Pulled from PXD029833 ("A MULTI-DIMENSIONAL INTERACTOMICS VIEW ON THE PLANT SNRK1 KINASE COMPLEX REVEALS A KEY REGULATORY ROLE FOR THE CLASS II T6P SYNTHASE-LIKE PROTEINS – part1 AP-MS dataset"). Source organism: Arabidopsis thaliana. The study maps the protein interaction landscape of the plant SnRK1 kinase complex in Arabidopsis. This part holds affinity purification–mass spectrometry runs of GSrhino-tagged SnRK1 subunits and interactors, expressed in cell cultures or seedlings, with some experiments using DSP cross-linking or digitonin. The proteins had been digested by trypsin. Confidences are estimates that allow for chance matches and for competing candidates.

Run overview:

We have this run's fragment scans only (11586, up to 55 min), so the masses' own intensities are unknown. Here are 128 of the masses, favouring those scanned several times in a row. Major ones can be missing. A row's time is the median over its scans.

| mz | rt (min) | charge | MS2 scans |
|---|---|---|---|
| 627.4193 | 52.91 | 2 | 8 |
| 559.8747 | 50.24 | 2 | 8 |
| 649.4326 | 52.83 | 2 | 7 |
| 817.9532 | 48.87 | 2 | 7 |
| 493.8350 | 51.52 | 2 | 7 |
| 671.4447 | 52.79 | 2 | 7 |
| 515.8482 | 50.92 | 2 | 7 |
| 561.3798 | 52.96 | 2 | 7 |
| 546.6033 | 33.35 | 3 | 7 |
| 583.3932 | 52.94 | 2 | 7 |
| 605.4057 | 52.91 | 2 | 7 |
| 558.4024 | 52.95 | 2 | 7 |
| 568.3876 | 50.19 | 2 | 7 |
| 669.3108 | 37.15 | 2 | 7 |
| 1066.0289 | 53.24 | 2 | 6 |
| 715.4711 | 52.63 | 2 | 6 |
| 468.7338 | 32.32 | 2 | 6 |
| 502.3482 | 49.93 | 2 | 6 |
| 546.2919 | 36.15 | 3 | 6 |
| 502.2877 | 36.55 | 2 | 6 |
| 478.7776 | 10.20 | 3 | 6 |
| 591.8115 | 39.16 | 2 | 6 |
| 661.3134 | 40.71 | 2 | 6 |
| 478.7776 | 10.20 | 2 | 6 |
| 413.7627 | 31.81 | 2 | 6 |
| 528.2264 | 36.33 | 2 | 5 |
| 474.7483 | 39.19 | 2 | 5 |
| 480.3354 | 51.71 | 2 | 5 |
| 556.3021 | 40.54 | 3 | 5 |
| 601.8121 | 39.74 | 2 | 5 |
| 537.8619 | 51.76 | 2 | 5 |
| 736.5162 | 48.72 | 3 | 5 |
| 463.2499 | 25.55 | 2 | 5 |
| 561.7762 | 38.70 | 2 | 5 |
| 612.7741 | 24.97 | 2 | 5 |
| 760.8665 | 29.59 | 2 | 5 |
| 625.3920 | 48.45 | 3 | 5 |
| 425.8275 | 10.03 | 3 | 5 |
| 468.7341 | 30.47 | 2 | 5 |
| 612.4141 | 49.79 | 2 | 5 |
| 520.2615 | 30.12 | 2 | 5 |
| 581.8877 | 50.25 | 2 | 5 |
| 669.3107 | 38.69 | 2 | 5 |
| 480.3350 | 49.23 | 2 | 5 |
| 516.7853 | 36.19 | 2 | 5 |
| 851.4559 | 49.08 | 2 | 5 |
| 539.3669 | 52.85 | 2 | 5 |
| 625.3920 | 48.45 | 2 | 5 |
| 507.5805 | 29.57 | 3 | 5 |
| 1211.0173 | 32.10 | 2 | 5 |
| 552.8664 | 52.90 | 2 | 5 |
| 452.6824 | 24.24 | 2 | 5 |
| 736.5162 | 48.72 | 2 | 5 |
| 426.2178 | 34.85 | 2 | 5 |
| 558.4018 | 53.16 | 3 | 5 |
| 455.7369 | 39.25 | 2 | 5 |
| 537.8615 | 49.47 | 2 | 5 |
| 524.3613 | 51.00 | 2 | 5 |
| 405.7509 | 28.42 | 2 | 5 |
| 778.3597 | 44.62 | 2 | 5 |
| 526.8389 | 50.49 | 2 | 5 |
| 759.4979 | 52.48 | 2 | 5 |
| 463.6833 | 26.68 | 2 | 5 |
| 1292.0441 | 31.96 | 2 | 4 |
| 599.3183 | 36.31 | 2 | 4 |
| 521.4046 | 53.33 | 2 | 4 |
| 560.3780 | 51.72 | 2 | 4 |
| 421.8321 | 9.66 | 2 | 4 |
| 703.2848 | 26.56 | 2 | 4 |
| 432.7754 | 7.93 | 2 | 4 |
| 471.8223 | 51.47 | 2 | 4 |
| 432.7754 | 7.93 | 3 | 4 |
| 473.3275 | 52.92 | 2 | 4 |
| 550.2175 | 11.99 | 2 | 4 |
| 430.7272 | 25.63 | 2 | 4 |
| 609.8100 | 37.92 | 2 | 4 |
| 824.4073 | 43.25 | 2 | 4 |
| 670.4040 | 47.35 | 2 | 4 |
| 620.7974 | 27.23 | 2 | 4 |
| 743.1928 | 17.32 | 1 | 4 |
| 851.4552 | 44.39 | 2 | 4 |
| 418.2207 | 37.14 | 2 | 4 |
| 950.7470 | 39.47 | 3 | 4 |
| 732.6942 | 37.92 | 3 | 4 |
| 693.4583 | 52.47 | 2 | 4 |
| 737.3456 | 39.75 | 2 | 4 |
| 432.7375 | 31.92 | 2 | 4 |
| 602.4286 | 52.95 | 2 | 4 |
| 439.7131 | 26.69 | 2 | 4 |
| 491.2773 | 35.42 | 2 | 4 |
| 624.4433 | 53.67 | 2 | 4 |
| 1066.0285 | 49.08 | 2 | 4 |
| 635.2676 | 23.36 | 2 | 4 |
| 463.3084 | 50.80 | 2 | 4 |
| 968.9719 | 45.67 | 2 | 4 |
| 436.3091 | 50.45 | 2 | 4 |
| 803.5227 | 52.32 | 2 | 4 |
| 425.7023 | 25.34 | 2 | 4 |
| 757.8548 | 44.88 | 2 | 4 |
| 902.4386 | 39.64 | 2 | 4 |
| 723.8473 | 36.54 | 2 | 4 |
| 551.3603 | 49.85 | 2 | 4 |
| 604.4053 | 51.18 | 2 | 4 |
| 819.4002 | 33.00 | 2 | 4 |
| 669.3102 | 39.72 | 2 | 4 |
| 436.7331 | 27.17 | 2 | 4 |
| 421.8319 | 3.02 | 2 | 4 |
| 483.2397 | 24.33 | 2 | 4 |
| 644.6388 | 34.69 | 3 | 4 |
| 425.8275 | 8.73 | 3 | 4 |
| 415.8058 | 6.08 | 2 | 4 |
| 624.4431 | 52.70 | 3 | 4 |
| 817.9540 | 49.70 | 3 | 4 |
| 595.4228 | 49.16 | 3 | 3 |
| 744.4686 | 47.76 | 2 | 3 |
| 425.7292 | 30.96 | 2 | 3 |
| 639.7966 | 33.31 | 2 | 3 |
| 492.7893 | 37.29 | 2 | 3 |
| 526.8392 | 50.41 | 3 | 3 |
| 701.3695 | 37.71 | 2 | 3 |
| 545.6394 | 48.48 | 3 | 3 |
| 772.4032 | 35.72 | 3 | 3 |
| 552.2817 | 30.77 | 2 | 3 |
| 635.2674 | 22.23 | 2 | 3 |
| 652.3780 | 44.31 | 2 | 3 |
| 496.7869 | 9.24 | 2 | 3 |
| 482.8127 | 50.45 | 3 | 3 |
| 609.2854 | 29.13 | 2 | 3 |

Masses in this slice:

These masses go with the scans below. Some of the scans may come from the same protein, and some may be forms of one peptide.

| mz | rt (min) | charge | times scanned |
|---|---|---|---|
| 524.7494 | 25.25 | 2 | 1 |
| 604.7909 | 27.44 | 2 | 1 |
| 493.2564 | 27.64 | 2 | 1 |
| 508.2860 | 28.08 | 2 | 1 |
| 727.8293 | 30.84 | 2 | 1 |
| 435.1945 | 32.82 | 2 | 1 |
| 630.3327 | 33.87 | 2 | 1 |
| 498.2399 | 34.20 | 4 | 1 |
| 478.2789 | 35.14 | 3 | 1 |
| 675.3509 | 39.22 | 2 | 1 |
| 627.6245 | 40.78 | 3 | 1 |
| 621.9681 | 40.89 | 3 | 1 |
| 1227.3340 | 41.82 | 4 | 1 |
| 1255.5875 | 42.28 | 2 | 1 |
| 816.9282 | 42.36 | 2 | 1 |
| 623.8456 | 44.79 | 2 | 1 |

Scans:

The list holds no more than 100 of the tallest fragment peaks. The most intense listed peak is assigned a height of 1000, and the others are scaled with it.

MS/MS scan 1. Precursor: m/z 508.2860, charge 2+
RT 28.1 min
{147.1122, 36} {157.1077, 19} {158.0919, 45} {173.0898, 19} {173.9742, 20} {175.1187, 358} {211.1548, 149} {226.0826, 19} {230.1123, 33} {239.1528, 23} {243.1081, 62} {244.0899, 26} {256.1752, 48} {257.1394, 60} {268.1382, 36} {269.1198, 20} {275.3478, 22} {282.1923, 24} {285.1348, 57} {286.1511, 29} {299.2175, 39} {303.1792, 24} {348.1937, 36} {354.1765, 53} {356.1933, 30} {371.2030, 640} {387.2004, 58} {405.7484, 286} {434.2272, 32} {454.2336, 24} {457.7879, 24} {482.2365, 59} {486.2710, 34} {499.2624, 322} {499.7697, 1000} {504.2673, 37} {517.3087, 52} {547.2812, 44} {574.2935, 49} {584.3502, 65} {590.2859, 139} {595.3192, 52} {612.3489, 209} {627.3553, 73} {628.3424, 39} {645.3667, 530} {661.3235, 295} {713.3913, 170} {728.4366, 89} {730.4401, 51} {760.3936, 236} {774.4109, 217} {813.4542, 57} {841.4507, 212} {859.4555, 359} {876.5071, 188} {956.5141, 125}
Ion assignments: 175.1187 y1 +R | 303.1792 y2 +Q | 517.3087 y4 +IT | 645.3667 y5 +Q | 760.3936 y6 +D | 859.4555 y7 +V | 256.1752 b2 +RV | 371.2030 b3 +D | 499.2624 b4 +Q | 612.3489 b5 +I | 713.3913 b6 +T | 841.4507 b7 +Q | 157.1077 y1-18 | 158.0919 y1-17 | 286.1511 y2-17 | 387.2004 y3-17 | 627.3553 y5-18 | 628.3424 y5-17 | 239.1528 b2-17 | 354.1765 b3-17 | 482.2365 b4-17 | 595.3192 b5-17 | 348.1937 b6-18^2+ | 584.3502 a5 | 813.4542 a7 | 499.7697 parent-17^2+ | 230.1123 internal TQ | 244.0899 internal DQ
Top candidate: RVDQITQR
Certainty: high
Close rivals: none in contention
Source protein: Transcription or splicing factor-like protein (Q9LHC3)

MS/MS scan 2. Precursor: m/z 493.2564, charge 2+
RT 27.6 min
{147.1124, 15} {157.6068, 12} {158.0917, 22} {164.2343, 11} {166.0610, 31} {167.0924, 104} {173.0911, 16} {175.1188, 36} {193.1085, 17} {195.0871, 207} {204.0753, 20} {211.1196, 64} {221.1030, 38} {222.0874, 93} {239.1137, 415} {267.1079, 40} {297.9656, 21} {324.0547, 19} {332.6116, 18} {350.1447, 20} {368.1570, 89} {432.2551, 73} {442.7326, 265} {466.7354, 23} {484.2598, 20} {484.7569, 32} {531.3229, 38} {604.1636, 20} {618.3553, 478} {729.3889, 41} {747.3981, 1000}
Ion assignments: 175.1188 y1 +R | 432.2551 y4 +TGV | 531.3229 y5 +V | 618.3553 y6 +S | 747.3981 y7 +E | 442.7326 y8^2+ +H | 239.1137 b2 +TH | 368.1570 b3 +E | 158.0917 y1-17 | 729.3889 y7-18 | 221.1030 b2-18 | 350.1447 b3-18 | 211.1196 a2 | 267.1079 internal HE
Top candidate: THESVTGVR
Certainty: high
Close rivals: none in contention
Source protein: RBR-type E3 ubiquitin transferase (AXX17_At5g59710, A0A178U9G7)

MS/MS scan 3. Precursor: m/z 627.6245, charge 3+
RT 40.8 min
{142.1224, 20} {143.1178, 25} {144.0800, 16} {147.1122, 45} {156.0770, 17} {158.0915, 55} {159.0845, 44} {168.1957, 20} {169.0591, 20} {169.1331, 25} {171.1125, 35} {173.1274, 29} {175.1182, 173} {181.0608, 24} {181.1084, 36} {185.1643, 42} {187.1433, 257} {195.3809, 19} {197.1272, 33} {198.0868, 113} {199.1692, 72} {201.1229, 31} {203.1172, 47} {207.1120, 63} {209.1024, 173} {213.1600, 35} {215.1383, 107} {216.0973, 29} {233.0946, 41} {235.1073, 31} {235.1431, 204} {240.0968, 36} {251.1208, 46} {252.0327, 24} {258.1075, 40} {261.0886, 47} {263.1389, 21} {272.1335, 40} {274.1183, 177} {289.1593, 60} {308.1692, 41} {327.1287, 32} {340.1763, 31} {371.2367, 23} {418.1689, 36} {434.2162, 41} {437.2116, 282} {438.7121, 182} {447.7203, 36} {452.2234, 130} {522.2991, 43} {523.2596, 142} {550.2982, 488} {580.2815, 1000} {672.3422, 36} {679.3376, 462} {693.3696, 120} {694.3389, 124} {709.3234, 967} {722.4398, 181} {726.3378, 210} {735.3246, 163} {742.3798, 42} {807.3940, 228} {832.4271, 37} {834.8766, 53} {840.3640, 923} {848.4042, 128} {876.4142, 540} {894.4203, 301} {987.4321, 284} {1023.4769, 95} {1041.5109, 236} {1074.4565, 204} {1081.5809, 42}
Ion assignments: 175.1182 y1 +R | 289.1593 y2 +N | 452.2234 y3 +Y | 523.2596 y4 +A | 580.2815 y5 +G | 709.3234 y6 +E | 840.3640 y7 +M | 987.4321 y8 +F | 1074.4565 y9 +S | 209.1024 b2 +HA | 308.1692 b3 +V | 437.2116 b4 +E | 550.2982 b5 +L | 679.3376 b6 +E | 340.1763 b6^2+ | 807.3940 b7 +Q | 894.4203 b8 +S | 447.7203 b8^2+ | 158.0915 y1-17 | 272.1335 y2-17 | 434.2162 y3-18 | 876.4142 b8-18 | 438.7121 b8-18^2+ | 1023.4769 b9-18 | 181.1084 a2 | 522.2991 a5 | 143.1178 internal AV-28 | 171.1125 internal AV | 198.0868 internal QS-18 | 207.1120 internal SF-28 | 216.0973 internal QS | 233.0946 internal ME-28 | 235.1073 internal SF | 240.0968 internal EQ-18 | 258.1075 internal EQ | 261.0886 internal ME
Top candidate: HAVELEQSFMEGAYNR
Certainty: high
Close rivals: none in contention
Source protein: 26S proteasome non-ATPase regulatory subunit 8 homolog A (RPN12A, Q9SGW3) (or a close relative)

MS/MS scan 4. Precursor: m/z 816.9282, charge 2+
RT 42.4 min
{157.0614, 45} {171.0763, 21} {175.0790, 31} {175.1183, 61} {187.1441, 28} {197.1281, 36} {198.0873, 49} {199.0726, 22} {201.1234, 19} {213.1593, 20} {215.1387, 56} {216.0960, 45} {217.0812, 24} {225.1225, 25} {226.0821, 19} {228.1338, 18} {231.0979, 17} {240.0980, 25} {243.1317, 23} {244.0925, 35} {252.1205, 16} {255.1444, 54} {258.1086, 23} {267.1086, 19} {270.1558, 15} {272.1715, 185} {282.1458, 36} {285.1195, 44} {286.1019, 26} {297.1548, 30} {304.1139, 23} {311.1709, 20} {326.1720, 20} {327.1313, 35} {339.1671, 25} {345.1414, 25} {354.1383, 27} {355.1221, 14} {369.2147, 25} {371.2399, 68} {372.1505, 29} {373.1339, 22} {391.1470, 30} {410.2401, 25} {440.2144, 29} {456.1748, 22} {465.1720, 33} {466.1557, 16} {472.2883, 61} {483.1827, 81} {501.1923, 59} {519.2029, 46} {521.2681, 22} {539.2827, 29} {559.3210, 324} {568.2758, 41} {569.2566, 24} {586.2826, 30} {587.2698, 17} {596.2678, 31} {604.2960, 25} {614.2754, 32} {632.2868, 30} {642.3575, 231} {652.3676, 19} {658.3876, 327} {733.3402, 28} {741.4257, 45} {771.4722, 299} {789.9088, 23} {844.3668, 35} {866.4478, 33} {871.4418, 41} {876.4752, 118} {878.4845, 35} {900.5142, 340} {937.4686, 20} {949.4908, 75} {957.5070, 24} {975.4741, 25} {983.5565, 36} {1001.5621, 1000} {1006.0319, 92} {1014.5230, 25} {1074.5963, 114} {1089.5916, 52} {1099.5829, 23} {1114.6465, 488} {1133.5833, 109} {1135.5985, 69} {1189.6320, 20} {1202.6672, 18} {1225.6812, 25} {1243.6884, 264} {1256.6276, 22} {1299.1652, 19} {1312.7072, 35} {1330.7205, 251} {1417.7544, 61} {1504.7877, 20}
Ion assignments: 175.1183 y1 +R | 272.1715 y2 +P | 371.2399 y3 +V | 472.2883 y4 +T | 559.3210 y5 +S | 658.3876 y6 +V | 771.4722 y7 +I | 900.5142 y8 +E | 1001.5621 y9 +T | 1114.6465 y10 +I | 1243.6884 y11 +E | 1330.7205 y12 +S | 1417.7544 y13 +S | 1504.7877 y14 +S | 216.0960 b3 +GAS | 519.2029 b6 +SSE | 632.2868 b7 +I | 733.3402 b8 +T | 255.1444 y2-17 | 983.5565 y9-18 | 1225.6812 y11-18 | 1312.7072 y12-18 | 198.0873 b3-18 | 285.1195 b4-18 | 372.1505 b5-18 | 501.1923 b6-18 | 614.2754 b7-18 | 844.3668 b9-18 | 604.2960 a7 | 187.1441 internal IT-28 | 197.1281 internal VP | 199.0726 internal SE-18 | 201.1234 internal TV | 213.1593 internal IV | 215.1387 internal IT | 217.0812 internal SE | 225.1225 internal EI-18 | 231.0979 internal TE | 243.1317 internal EI | 286.1019 internal SSE-18 | 304.1139 internal SSE | 391.1470 internal SSSE
Top candidate: GASSSEITEIVSTVPR
Certainty: high
Close rivals: none in contention
Source protein: Mitochondrial transcription termination factor family protein (AN1_LOCUS5188, A0A654EKM3)

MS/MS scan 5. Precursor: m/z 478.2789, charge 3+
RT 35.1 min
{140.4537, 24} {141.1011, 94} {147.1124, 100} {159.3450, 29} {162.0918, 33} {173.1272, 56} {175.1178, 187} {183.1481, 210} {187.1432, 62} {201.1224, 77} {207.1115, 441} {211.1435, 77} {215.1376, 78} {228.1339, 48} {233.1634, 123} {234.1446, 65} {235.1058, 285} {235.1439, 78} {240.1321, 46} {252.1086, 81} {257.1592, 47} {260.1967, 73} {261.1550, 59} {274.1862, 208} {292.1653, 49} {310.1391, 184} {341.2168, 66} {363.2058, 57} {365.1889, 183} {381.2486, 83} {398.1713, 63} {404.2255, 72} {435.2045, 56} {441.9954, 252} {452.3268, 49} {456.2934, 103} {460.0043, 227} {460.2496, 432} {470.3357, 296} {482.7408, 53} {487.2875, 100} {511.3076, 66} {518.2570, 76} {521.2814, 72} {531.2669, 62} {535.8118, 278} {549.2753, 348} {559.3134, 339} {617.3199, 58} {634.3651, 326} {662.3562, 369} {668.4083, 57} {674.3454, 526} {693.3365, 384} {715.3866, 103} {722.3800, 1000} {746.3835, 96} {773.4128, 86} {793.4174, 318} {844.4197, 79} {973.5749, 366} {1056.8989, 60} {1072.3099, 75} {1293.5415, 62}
Ion assignments: 147.1124 y1 +K | 260.1967 y2 +L | 187.1432 y3^2+ +L | 470.3357 y4 +P | 381.2486 y6^2+ +YK | 973.5749 y8 +PD | 487.2875 y8^2+ | 535.8118 y9^2+ +P | 292.1653 b2 +YK | 363.2058 b3 +A | 460.2496 b4 +P
Top candidate: YKAPPDYKPLLK
Certainty: high
Close rivals: none in contention
Source protein: Transcription or splicing factor-like protein (Q9LHC3)

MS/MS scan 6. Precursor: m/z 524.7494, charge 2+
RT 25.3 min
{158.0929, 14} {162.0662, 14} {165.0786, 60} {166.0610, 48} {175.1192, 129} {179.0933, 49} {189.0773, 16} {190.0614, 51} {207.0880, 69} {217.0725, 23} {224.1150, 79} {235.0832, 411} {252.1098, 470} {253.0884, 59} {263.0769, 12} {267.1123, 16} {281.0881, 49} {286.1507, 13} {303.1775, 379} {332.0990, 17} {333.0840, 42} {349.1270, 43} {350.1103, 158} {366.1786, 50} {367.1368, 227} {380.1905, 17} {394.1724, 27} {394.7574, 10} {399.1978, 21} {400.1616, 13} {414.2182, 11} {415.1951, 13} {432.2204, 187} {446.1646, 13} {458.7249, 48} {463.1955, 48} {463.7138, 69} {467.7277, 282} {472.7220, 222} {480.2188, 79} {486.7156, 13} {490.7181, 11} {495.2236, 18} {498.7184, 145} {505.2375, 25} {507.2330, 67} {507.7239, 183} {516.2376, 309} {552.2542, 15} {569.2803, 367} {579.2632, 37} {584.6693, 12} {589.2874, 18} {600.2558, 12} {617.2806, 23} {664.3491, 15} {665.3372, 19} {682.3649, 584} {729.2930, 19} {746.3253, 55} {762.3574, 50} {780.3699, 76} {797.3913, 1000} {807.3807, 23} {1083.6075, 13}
Ion assignments: 175.1192 y1 +R | 303.1775 y2 +Q | 432.2204 y3 +E | 569.2803 y4 +H | 682.3649 y5 +L | 797.3913 y6 +D | 399.1978 y6^2+ | 467.7277 y7^2+ +H | 252.1098 b2 +NH | 367.1368 b3 +D | 480.2188 b4 +L | 617.2806 b5 +H | 746.3253 b6 +E | 158.0929 y1-17 | 286.1507 y2-17 | 415.1951 y3-17 | 552.2542 y4-17 | 664.3491 y5-18 | 665.3372 y5-17 | 780.3699 y6-17 | 458.7249 y7-18^2+ | 235.0832 b2-17 | 349.1270 b3-18 | 350.1103 b3-17 | 463.1955 b4-17 | 600.2558 b5-17 | 729.2930 b6-17 | 224.1150 a2 | 589.2874 a5 | 516.2376 parent-17^2+ | 366.1786 internal HDL | 380.1905 internal LHE | 495.2236 internal DLHE
Top candidate: NHDLHEQR
Certainty: high
Close rivals: none in contention
Source protein: UTP:RNA uridylyltransferase 1 (URT1, O64642)

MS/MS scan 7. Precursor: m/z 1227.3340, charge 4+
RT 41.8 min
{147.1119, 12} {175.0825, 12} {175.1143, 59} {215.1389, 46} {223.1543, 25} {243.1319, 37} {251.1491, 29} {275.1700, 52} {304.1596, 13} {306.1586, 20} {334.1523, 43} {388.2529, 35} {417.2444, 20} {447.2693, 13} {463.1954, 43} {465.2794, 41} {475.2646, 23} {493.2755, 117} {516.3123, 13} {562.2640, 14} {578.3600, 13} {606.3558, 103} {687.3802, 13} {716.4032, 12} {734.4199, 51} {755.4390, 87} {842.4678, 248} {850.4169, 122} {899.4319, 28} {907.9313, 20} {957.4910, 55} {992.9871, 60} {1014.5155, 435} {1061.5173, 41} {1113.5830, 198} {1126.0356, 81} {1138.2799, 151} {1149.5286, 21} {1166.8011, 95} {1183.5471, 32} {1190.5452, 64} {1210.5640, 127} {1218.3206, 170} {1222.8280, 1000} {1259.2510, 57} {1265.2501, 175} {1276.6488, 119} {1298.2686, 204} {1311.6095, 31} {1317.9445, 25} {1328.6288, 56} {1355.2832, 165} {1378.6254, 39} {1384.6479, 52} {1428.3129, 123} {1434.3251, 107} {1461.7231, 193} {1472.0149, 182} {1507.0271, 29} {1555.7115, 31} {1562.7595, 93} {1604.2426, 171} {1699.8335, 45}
Ion assignments: none
Top candidate: unknown

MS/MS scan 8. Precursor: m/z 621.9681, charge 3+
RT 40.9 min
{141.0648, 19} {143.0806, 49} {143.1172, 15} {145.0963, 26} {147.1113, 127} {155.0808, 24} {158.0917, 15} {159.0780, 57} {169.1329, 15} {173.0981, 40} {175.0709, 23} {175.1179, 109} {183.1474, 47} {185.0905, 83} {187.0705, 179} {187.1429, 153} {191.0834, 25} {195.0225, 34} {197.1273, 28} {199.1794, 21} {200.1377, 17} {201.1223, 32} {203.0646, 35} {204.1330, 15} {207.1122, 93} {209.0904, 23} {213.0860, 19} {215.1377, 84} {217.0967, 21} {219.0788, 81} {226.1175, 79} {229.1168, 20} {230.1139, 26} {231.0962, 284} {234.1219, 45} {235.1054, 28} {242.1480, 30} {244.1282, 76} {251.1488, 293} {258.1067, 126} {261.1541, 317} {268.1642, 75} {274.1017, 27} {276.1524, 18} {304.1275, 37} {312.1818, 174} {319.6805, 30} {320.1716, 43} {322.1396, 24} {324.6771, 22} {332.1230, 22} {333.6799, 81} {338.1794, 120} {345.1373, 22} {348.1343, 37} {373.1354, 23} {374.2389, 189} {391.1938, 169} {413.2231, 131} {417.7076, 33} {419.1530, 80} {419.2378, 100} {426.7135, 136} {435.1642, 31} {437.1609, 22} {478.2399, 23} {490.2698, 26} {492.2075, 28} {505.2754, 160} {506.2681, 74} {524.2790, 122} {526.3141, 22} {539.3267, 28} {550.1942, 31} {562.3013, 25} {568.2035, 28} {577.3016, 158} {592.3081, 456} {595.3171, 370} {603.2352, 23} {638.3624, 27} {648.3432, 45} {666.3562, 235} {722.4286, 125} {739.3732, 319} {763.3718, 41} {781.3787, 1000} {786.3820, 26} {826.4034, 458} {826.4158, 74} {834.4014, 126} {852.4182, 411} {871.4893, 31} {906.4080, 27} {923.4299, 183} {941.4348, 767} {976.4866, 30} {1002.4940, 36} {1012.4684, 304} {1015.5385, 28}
Ion assignments: 147.1113 y1 +K | 261.1541 y2 +N | 374.2389 y3 +L | 505.2754 y4 +M | 592.3081 y5 +S | 739.3732 y6 +F | 826.4158 y7 +S | 941.4348 y8 +D | 1012.4684 y9 +A | 251.1488 b2 +LH | 338.1794 b3 +S | 524.2790 b5 +VS | 595.3171 b6 +A | 666.3562 b7 +A | 333.6799 b7^2+ | 781.3787 b8 +D | 391.1938 b8^2+ | 852.4182 b9 +A | 426.7135 b9^2+ | 244.1282 y2-17 | 923.4299 y8-18 | 320.1716 b3-18 | 419.2378 b4-18 | 506.2681 b5-18 | 577.3016 b6-18 | 648.3432 b7-18 | 324.6771 b7-18^2+ | 763.3718 b8-18 | 834.4014 b9-18 | 417.7076 b9-18^2+ | 638.3624 a7 | 143.0806 internal AA | 175.0709 internal DS-28 | 187.0705 internal AD | 191.0834 internal SM-28 | 203.0646 internal DS | 207.1122 internal SF-28 | 217.0967 internal SF-18 | 219.0788 internal SM | 230.1139 internal SAA | 235.1054 internal SF | 258.1067 internal AAD | 274.1017 internal ADS | 304.1275 internal SFS-18 | 322.1396 internal SFS | 345.1373 internal SAAD | 373.1354 internal DAAD | 437.1609 internal DSFS
Top candidate: LHSVSAADAADSFSMLNK
Certainty: high
Close rivals: none in contention
Source protein: UTP:RNA uridylyltransferase 1 (URT1, O64642)

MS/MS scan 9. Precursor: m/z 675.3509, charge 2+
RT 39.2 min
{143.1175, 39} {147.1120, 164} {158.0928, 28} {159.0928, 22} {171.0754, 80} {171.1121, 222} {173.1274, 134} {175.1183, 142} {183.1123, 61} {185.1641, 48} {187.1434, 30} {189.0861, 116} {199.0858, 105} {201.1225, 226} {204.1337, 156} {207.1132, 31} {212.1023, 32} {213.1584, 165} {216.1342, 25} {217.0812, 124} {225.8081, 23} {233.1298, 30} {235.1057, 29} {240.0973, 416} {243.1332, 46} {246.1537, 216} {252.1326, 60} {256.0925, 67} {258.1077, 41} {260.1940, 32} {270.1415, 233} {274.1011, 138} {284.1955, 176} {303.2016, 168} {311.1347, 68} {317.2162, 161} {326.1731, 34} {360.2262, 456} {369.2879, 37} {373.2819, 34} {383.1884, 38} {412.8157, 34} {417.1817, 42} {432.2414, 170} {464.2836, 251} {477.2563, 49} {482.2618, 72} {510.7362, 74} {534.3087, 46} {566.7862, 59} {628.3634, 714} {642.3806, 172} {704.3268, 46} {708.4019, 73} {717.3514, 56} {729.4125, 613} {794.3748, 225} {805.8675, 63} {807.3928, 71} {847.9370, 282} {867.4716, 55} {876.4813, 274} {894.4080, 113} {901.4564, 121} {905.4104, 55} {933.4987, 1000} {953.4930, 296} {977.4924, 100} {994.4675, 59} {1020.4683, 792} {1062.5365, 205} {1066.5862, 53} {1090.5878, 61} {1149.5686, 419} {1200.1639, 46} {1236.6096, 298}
Ion assignments: 147.1120 y1 +K | 303.2016 y3 +GV | 432.2414 y4 +E | 628.3634 y6 +PV | 729.4125 y7 +T | 876.4813 y8 +F | 933.4987 y9 +G | 1062.5365 y10 +E | 1149.5686 y11 +S | 1236.6096 y12 +S | 201.1225 b2 +LS | 566.7862 y11-17^2+ | 183.1123 b2-18 | 270.1415 b3-18 | 704.3268 b7-18 | 173.1274 a2 | 189.0861 internal SE-28 | 217.0812 internal SE | 256.0925 internal SEG-18 | 274.1011 internal SEG | 383.1884 internal PVEG | 482.2618 internal PVEGV
Top candidate: LSSEGFTPVEGVK
Certainty: high
Close rivals: none in contention
Source protein: DEAD-box ATP-dependent RNA helicase 18 (RH18, Q9FLB0)

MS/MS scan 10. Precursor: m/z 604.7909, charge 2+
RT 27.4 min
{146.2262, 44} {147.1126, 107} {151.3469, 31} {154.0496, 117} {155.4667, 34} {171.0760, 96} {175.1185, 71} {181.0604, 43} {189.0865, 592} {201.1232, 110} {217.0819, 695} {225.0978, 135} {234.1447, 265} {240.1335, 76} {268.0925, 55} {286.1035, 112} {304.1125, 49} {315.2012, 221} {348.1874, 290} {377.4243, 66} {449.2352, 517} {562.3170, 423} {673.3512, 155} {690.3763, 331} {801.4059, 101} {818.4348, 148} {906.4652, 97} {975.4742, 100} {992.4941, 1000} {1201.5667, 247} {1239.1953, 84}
Ion assignments: 147.1126 y1 +K | 234.1447 y2 +S | 348.1874 y3 +N | 449.2352 y4 +T | 562.3170 y5 +L | 690.3763 y6 +Q | 818.4348 y7 +Q | 992.4941 y9 +SS | 217.0819 b2 +SE | 304.1125 b3 +S | 673.3512 y6-17 | 801.4059 y7-17 | 975.4742 y9-17 | 286.1035 b3-18 | 189.0865 a2
Top candidate: SESSQQLTNSK
Certainty: high
Close rivals: none in contention
Source protein: DEAD-box ATP-dependent RNA helicase 18 (RH18, Q9FLB0)

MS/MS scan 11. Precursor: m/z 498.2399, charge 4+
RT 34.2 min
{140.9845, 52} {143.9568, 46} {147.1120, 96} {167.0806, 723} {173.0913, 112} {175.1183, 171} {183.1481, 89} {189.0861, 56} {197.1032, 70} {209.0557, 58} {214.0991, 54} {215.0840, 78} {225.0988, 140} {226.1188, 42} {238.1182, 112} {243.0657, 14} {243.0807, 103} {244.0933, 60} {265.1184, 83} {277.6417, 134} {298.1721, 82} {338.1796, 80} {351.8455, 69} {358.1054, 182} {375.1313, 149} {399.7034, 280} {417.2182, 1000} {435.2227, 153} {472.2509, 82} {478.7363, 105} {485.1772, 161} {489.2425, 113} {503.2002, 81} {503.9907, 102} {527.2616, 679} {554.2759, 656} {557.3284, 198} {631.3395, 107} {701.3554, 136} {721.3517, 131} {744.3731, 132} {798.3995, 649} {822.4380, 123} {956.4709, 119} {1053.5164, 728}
Ion assignments: 175.1183 y1 +R | 417.2182 y4 +GNA | 554.2759 y5 +H | 277.6417 y5^2+ | 701.3554 y6 +F | 798.3995 y7 +P | 399.7034 y7^2+ | 435.2227 y8^2+ +A | 956.4709 y9 +S | 478.7363 y9^2+ | 1053.5164 y10 +P | 527.2616 y10^2+ | 351.8455 y10^3+ | 744.3731 y14^2+ | 375.1313 b3 +QMD | 243.0807 b2-17 | 358.1054 b3-17 | 485.1772 b4-18 | 197.1032 internal SH-28 | 225.0988 internal SH | 226.1188 internal QP | 244.0933 internal DQ | 338.1796 internal LSH
Top candidate: QMDQPLSHPSAPFHGNAR
Certainty: high
Close rivals: none in contention
Source protein: Transcription or splicing factor-like protein (Q9LHC3)

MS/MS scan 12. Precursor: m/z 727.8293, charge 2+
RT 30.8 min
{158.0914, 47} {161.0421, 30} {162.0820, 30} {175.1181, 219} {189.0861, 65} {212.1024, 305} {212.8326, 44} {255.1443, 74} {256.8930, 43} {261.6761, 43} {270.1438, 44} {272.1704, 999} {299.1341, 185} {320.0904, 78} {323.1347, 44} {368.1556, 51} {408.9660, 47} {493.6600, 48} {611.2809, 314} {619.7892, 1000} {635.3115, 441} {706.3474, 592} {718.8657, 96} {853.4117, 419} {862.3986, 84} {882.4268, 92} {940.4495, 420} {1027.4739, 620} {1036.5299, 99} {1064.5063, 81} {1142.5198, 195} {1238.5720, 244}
Ion assignments: 175.1181 y1 +R | 635.3115 y6 | 706.3474 y7 +A | 853.4117 y8 +F | 940.4495 y9 +S | 1027.4739 y10 +S | 1238.5720 y12 +PN | 619.7892 y12^2+ | 158.0914 y1-17 | 611.2809 y12-17^2+ | 189.0861 a2 | 212.1024 internal PN | 299.1341 internal PNS
Top candidate: SEPNSSFAGSTSQR
Certainty: high
Close rivals: none in contention
Source protein: Kinesin-like protein KIN-13A (KIN13A, Q940B8)

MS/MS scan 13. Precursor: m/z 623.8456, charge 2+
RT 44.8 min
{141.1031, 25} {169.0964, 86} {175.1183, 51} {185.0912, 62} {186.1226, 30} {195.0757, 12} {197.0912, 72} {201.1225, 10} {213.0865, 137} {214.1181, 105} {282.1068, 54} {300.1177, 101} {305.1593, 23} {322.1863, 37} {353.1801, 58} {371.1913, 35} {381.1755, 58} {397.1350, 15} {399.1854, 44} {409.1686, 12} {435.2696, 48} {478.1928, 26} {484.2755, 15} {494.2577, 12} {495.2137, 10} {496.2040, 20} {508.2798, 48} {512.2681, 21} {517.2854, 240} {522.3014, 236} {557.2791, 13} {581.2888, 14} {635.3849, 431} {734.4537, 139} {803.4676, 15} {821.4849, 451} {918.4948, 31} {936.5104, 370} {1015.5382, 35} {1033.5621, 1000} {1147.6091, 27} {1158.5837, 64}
Ion assignments: 175.1183 y1 +R | 322.1863 y2 +F | 435.2696 y3 +L | 522.3014 y4 +S | 635.3849 y5 +L | 734.4537 y6 +V | 821.4849 y7 +S | 936.5104 y8 +D | 1033.5621 y9 +P | 517.2854 y9^2+ | 1147.6091 y10 +N | 214.1181 b2 +VN | 305.1593 y2-17 | 803.4676 y7-18 | 918.4948 y8-18 | 508.2798 y9-18^2+ | 197.0912 b2-17 | 409.1686 b4-17 | 495.2137 b5-18 | 496.2040 b5-17 | 186.1226 a2 | 185.0912 internal PD-28 | 201.1225 internal LS | 213.0865 internal PD | 282.1068 internal PDS-18 | 300.1177 internal PDS | 399.1854 internal PDSV | 512.2681 internal PDSVL
Top candidate: VNPDSVLSLFR
Certainty: high
Close rivals: none in contention
Source protein: Mitochondrial transcription termination factor family protein (AN1_LOCUS5188, A0A654EKM3)

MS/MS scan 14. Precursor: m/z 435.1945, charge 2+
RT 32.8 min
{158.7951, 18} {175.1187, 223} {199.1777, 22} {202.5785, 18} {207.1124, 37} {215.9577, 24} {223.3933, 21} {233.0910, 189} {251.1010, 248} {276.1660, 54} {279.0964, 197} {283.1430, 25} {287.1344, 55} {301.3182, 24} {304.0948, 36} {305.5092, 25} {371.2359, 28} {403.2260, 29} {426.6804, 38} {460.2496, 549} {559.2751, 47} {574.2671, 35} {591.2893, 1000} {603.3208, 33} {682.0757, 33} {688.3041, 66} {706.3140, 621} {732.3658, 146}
Ion assignments: 175.1187 y1 +R | 403.2260 y3 +VE | 460.2496 y4 +G | 591.2893 y5 +M | 706.3140 y6 +D | 279.0964 b2 +YD | 287.1344 y2-17 | 574.2671 y5-17 | 688.3041 y6-18 | 251.1010 a2 | 426.6804 parent-17^2+ | 304.0948 internal DMG
Top candidate: YDMGVER
Certainty: high
Close rivals: none in contention
Source protein: NADH dehydrogenase [ubiquinone] 1 alpha subcomplex subunit 2 (At5g47890, Q9FIJ2)

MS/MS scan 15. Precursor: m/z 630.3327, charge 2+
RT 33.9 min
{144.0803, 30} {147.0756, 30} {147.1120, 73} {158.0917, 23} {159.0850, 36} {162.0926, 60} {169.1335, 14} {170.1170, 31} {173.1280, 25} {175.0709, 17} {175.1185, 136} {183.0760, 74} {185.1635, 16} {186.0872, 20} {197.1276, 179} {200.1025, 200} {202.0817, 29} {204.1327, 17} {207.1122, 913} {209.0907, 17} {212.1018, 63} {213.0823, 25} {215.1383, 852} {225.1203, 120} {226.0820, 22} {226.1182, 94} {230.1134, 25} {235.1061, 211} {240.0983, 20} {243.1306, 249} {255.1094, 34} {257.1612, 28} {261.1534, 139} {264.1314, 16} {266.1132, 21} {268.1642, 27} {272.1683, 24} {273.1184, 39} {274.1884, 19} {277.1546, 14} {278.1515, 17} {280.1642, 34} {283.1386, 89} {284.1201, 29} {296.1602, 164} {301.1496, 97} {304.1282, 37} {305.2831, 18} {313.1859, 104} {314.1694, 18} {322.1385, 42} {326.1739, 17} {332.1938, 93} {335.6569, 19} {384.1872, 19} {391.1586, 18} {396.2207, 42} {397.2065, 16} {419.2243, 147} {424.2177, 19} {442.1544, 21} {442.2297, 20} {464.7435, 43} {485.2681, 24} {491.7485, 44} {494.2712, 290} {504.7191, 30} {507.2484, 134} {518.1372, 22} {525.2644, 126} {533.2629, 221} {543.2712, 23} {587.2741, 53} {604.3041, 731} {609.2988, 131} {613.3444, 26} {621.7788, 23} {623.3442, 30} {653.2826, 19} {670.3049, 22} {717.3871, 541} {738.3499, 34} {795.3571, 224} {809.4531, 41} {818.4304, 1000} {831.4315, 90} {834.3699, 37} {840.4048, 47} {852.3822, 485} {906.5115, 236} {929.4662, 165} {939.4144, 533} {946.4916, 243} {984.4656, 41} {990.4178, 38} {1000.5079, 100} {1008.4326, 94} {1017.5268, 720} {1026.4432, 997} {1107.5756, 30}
Ion assignments: 147.1120 y1 +K | 261.1534 y2 +N | 332.1938 y3 +A | 419.2243 y4 +S | 533.2629 y5 +N | 604.3041 y6 +A | 717.3871 y7 +I | 818.4304 y8 +T | 946.4916 y9 +Q | 1017.5268 y10 +A | 243.1306 b2 +EI | 314.1694 b3 +A | 442.2297 b4 +Q | 543.2712 b5 +T | 587.2741 y6-17 | 929.4662 y9-17 | 464.7435 y9-18^2+ | 1000.5079 y10-17 | 225.1203 b2-18 | 296.1602 b3-18 | 424.2177 b4-18 | 525.2644 b5-18 | 215.1383 a2 | 158.0917 internal AN-28 | 186.0872 internal AN | 200.1025 internal AQ | 202.0817 internal NS | 212.1018 internal QT-18 | 230.1134 internal QT | 255.1094 internal ANS-18 | 273.1184 internal ANS | 283.1386 internal AQT-18 | 301.1496 internal AQT | 313.1859 internal IAQ
Top candidate: EIAQTIANSANK
Certainty: high
Close rivals: none in contention
Source protein: Prohibitin-1, mitochondrial (PHB1, O49460)
Likely also present: SFSSGGEDGYVR, charge 2, m/z 630.78; its peaks: 175.1185 y1 | 235.1061 b2 | 274.1884 y2 | 322.1385 b3 | 494.2712 y4 | 609.2988 y5 | 795.3571 y7 | 852.3822 y8 | 939.4144 y9 | 1026.4432 y10

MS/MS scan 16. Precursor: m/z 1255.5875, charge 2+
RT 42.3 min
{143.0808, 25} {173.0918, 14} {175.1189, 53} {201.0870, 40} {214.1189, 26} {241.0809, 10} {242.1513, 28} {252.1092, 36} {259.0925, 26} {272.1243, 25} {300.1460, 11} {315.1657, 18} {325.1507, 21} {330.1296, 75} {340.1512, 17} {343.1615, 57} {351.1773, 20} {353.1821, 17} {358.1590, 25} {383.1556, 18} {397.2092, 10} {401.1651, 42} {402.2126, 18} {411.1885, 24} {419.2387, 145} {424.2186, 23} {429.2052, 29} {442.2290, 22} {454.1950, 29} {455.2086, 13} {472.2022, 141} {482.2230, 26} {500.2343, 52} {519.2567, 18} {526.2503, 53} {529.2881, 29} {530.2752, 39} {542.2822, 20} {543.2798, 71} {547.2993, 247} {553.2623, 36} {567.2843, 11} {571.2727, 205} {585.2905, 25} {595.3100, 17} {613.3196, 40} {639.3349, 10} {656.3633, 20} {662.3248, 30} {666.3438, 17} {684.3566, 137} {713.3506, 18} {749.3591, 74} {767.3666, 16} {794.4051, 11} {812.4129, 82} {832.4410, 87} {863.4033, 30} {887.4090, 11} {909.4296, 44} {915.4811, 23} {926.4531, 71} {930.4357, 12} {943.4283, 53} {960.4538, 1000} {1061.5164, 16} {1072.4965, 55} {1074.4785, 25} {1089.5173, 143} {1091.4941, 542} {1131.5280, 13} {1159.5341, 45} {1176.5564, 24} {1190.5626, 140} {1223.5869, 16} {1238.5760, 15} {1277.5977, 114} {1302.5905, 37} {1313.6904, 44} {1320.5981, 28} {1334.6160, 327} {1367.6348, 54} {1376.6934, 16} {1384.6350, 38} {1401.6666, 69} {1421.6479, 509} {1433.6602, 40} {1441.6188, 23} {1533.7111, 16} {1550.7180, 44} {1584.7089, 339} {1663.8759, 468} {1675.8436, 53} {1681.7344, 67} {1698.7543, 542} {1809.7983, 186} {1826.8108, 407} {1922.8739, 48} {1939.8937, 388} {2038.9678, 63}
Ion assignments: 175.1189 y1 +R | 419.2387 y3 +PF | 547.2993 y4 +Q | 662.3248 y5 +D | 749.3591 y6 +S | 863.4033 y7 +N | 960.4538 y8 +P | 1091.4941 y9 +M | 1190.5626 y10 +V | 1277.5977 y11 +S | 1334.6160 y12 +G | 1421.6479 y13 +S | 1584.7089 y14 +Y | 1698.7543 y15 +N | 1826.8108 y16 +Q | 1939.8937 y17 +L | 2038.9678 y18 +V | 143.0808 b2 +AA | 214.1189 b3 +A | 343.1615 b4 +E | 472.2022 b5 +E | 571.2727 b6 +V | 684.3566 b7 +L | 812.4129 b8 +Q | 926.4531 b9 +N | 1089.5173 b10 +Y | 1176.5564 b11 +S | 1320.5981 b13 +GS | 1550.7180 b15 +VM | 402.2126 y3-17 | 529.2881 y4-18 | 530.2752 y4-17 | 943.4283 y8-17 | 1681.7344 y15-17 | 1809.7983 y16-17 | 1922.8739 y17-17 | 325.1507 b4-18 | 454.1950 b5-18 | 553.2623 b6-18 | 666.3438 b7-18 | 794.4051 b8-18 | 909.4296 b9-17 | 1072.4965 b10-17 | 1159.5341 b11-17 | 1302.5905 b13-18 | 1401.6666 b14-18 | 315.1657 a4 | 543.2798 a6 | 656.3633 a7 | 173.0918 internal AE-28 | 201.0870 internal AE | 241.0809 internal EE-18 | 242.1513 internal LQ | 259.0925 internal EE | 272.1243 internal AAE | 330.1296 internal AEE | 340.1512 internal EEV-18 | 358.1590 internal EEV | 401.1651 internal AAEE | 519.2567 internal LQNY
Top candidate: AAAEEVLQNYSGSVMPNSDQPFR
Certainty: high
Close rivals: none in contention
Source protein: Polyadenylate-binding protein RBP47B (RBP47B, Q0WW84)

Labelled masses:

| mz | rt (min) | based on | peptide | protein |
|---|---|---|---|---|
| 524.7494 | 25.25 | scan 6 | NHDLHEQR | URT1 |
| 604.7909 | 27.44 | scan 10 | SESSQQLTNSK | RH18 |
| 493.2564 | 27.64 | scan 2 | THESVTGVR | RBR-type E3 ubiquitin transferase (A0A178U9G7) |
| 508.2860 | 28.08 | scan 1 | RVDQITQR | Transcription or splicing factor-like protein (Q9LHC3) |
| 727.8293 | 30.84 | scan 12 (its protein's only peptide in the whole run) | SEPNSSFAGSTSQR | KIN13A (rests on one peptide) |
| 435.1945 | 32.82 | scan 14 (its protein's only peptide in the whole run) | YDMGVER | At5g47890 (rests on one peptide) |
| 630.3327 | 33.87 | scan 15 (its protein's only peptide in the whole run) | EIAQTIANSANK | PHB1 (rests on one peptide) |
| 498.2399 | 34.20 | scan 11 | QMDQPLSHPSAPFHGNAR | Transcription or splicing factor-like protein (Q9LHC3) |
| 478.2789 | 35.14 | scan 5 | YKAPPDYKPLLK | Transcription or splicing factor-like protein (Q9LHC3) |
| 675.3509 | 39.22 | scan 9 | LSSEGFTPVEGVK | RH18 |
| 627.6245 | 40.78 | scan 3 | HAVELEQSFMEGAYNR | RPN12A (or a close relative) |
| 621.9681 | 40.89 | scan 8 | LHSVSAADAADSFSMLNK | URT1 |
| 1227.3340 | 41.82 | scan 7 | no label | - |
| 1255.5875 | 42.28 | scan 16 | AAAEEVLQNYSGSVMPNSDQPFR | RBP47B |
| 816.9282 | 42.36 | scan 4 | GASSSEITEIVSTVPR | Mitochondrial transcription termination factor family protein (A0A654EKM3) |
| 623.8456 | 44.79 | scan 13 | VNPDSVLSLFR | Mitochondrial transcription termination factor family protein (A0A654EKM3) |

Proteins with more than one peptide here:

- Scans 1, 5 and 11: 3 peptides of Transcription or splicing factor-like protein (Q9LHC3). These scans cover residues 82-89, 122-133 and 534-551 of its 617 residues.
- Scans 4 and 13: 2 peptides of Mitochondrial transcription termination factor family protein (AN1_LOCUS5188, A0A654EKM3). These scans cover residues 83-93 and 132-147 of its 415 residues.
- Scans 6 and 8: 2 peptides of UTP:RNA uridylyltransferase 1 (URT1, O64642). These scans cover residues 208-215 and 321-338 of its 764 residues.
- Scans 9 and 10: 2 peptides of DEAD-box ATP-dependent RNA helicase 18 (RH18, Q9FLB0). These scans cover residues 234-244 and 480-492 of its 593 residues.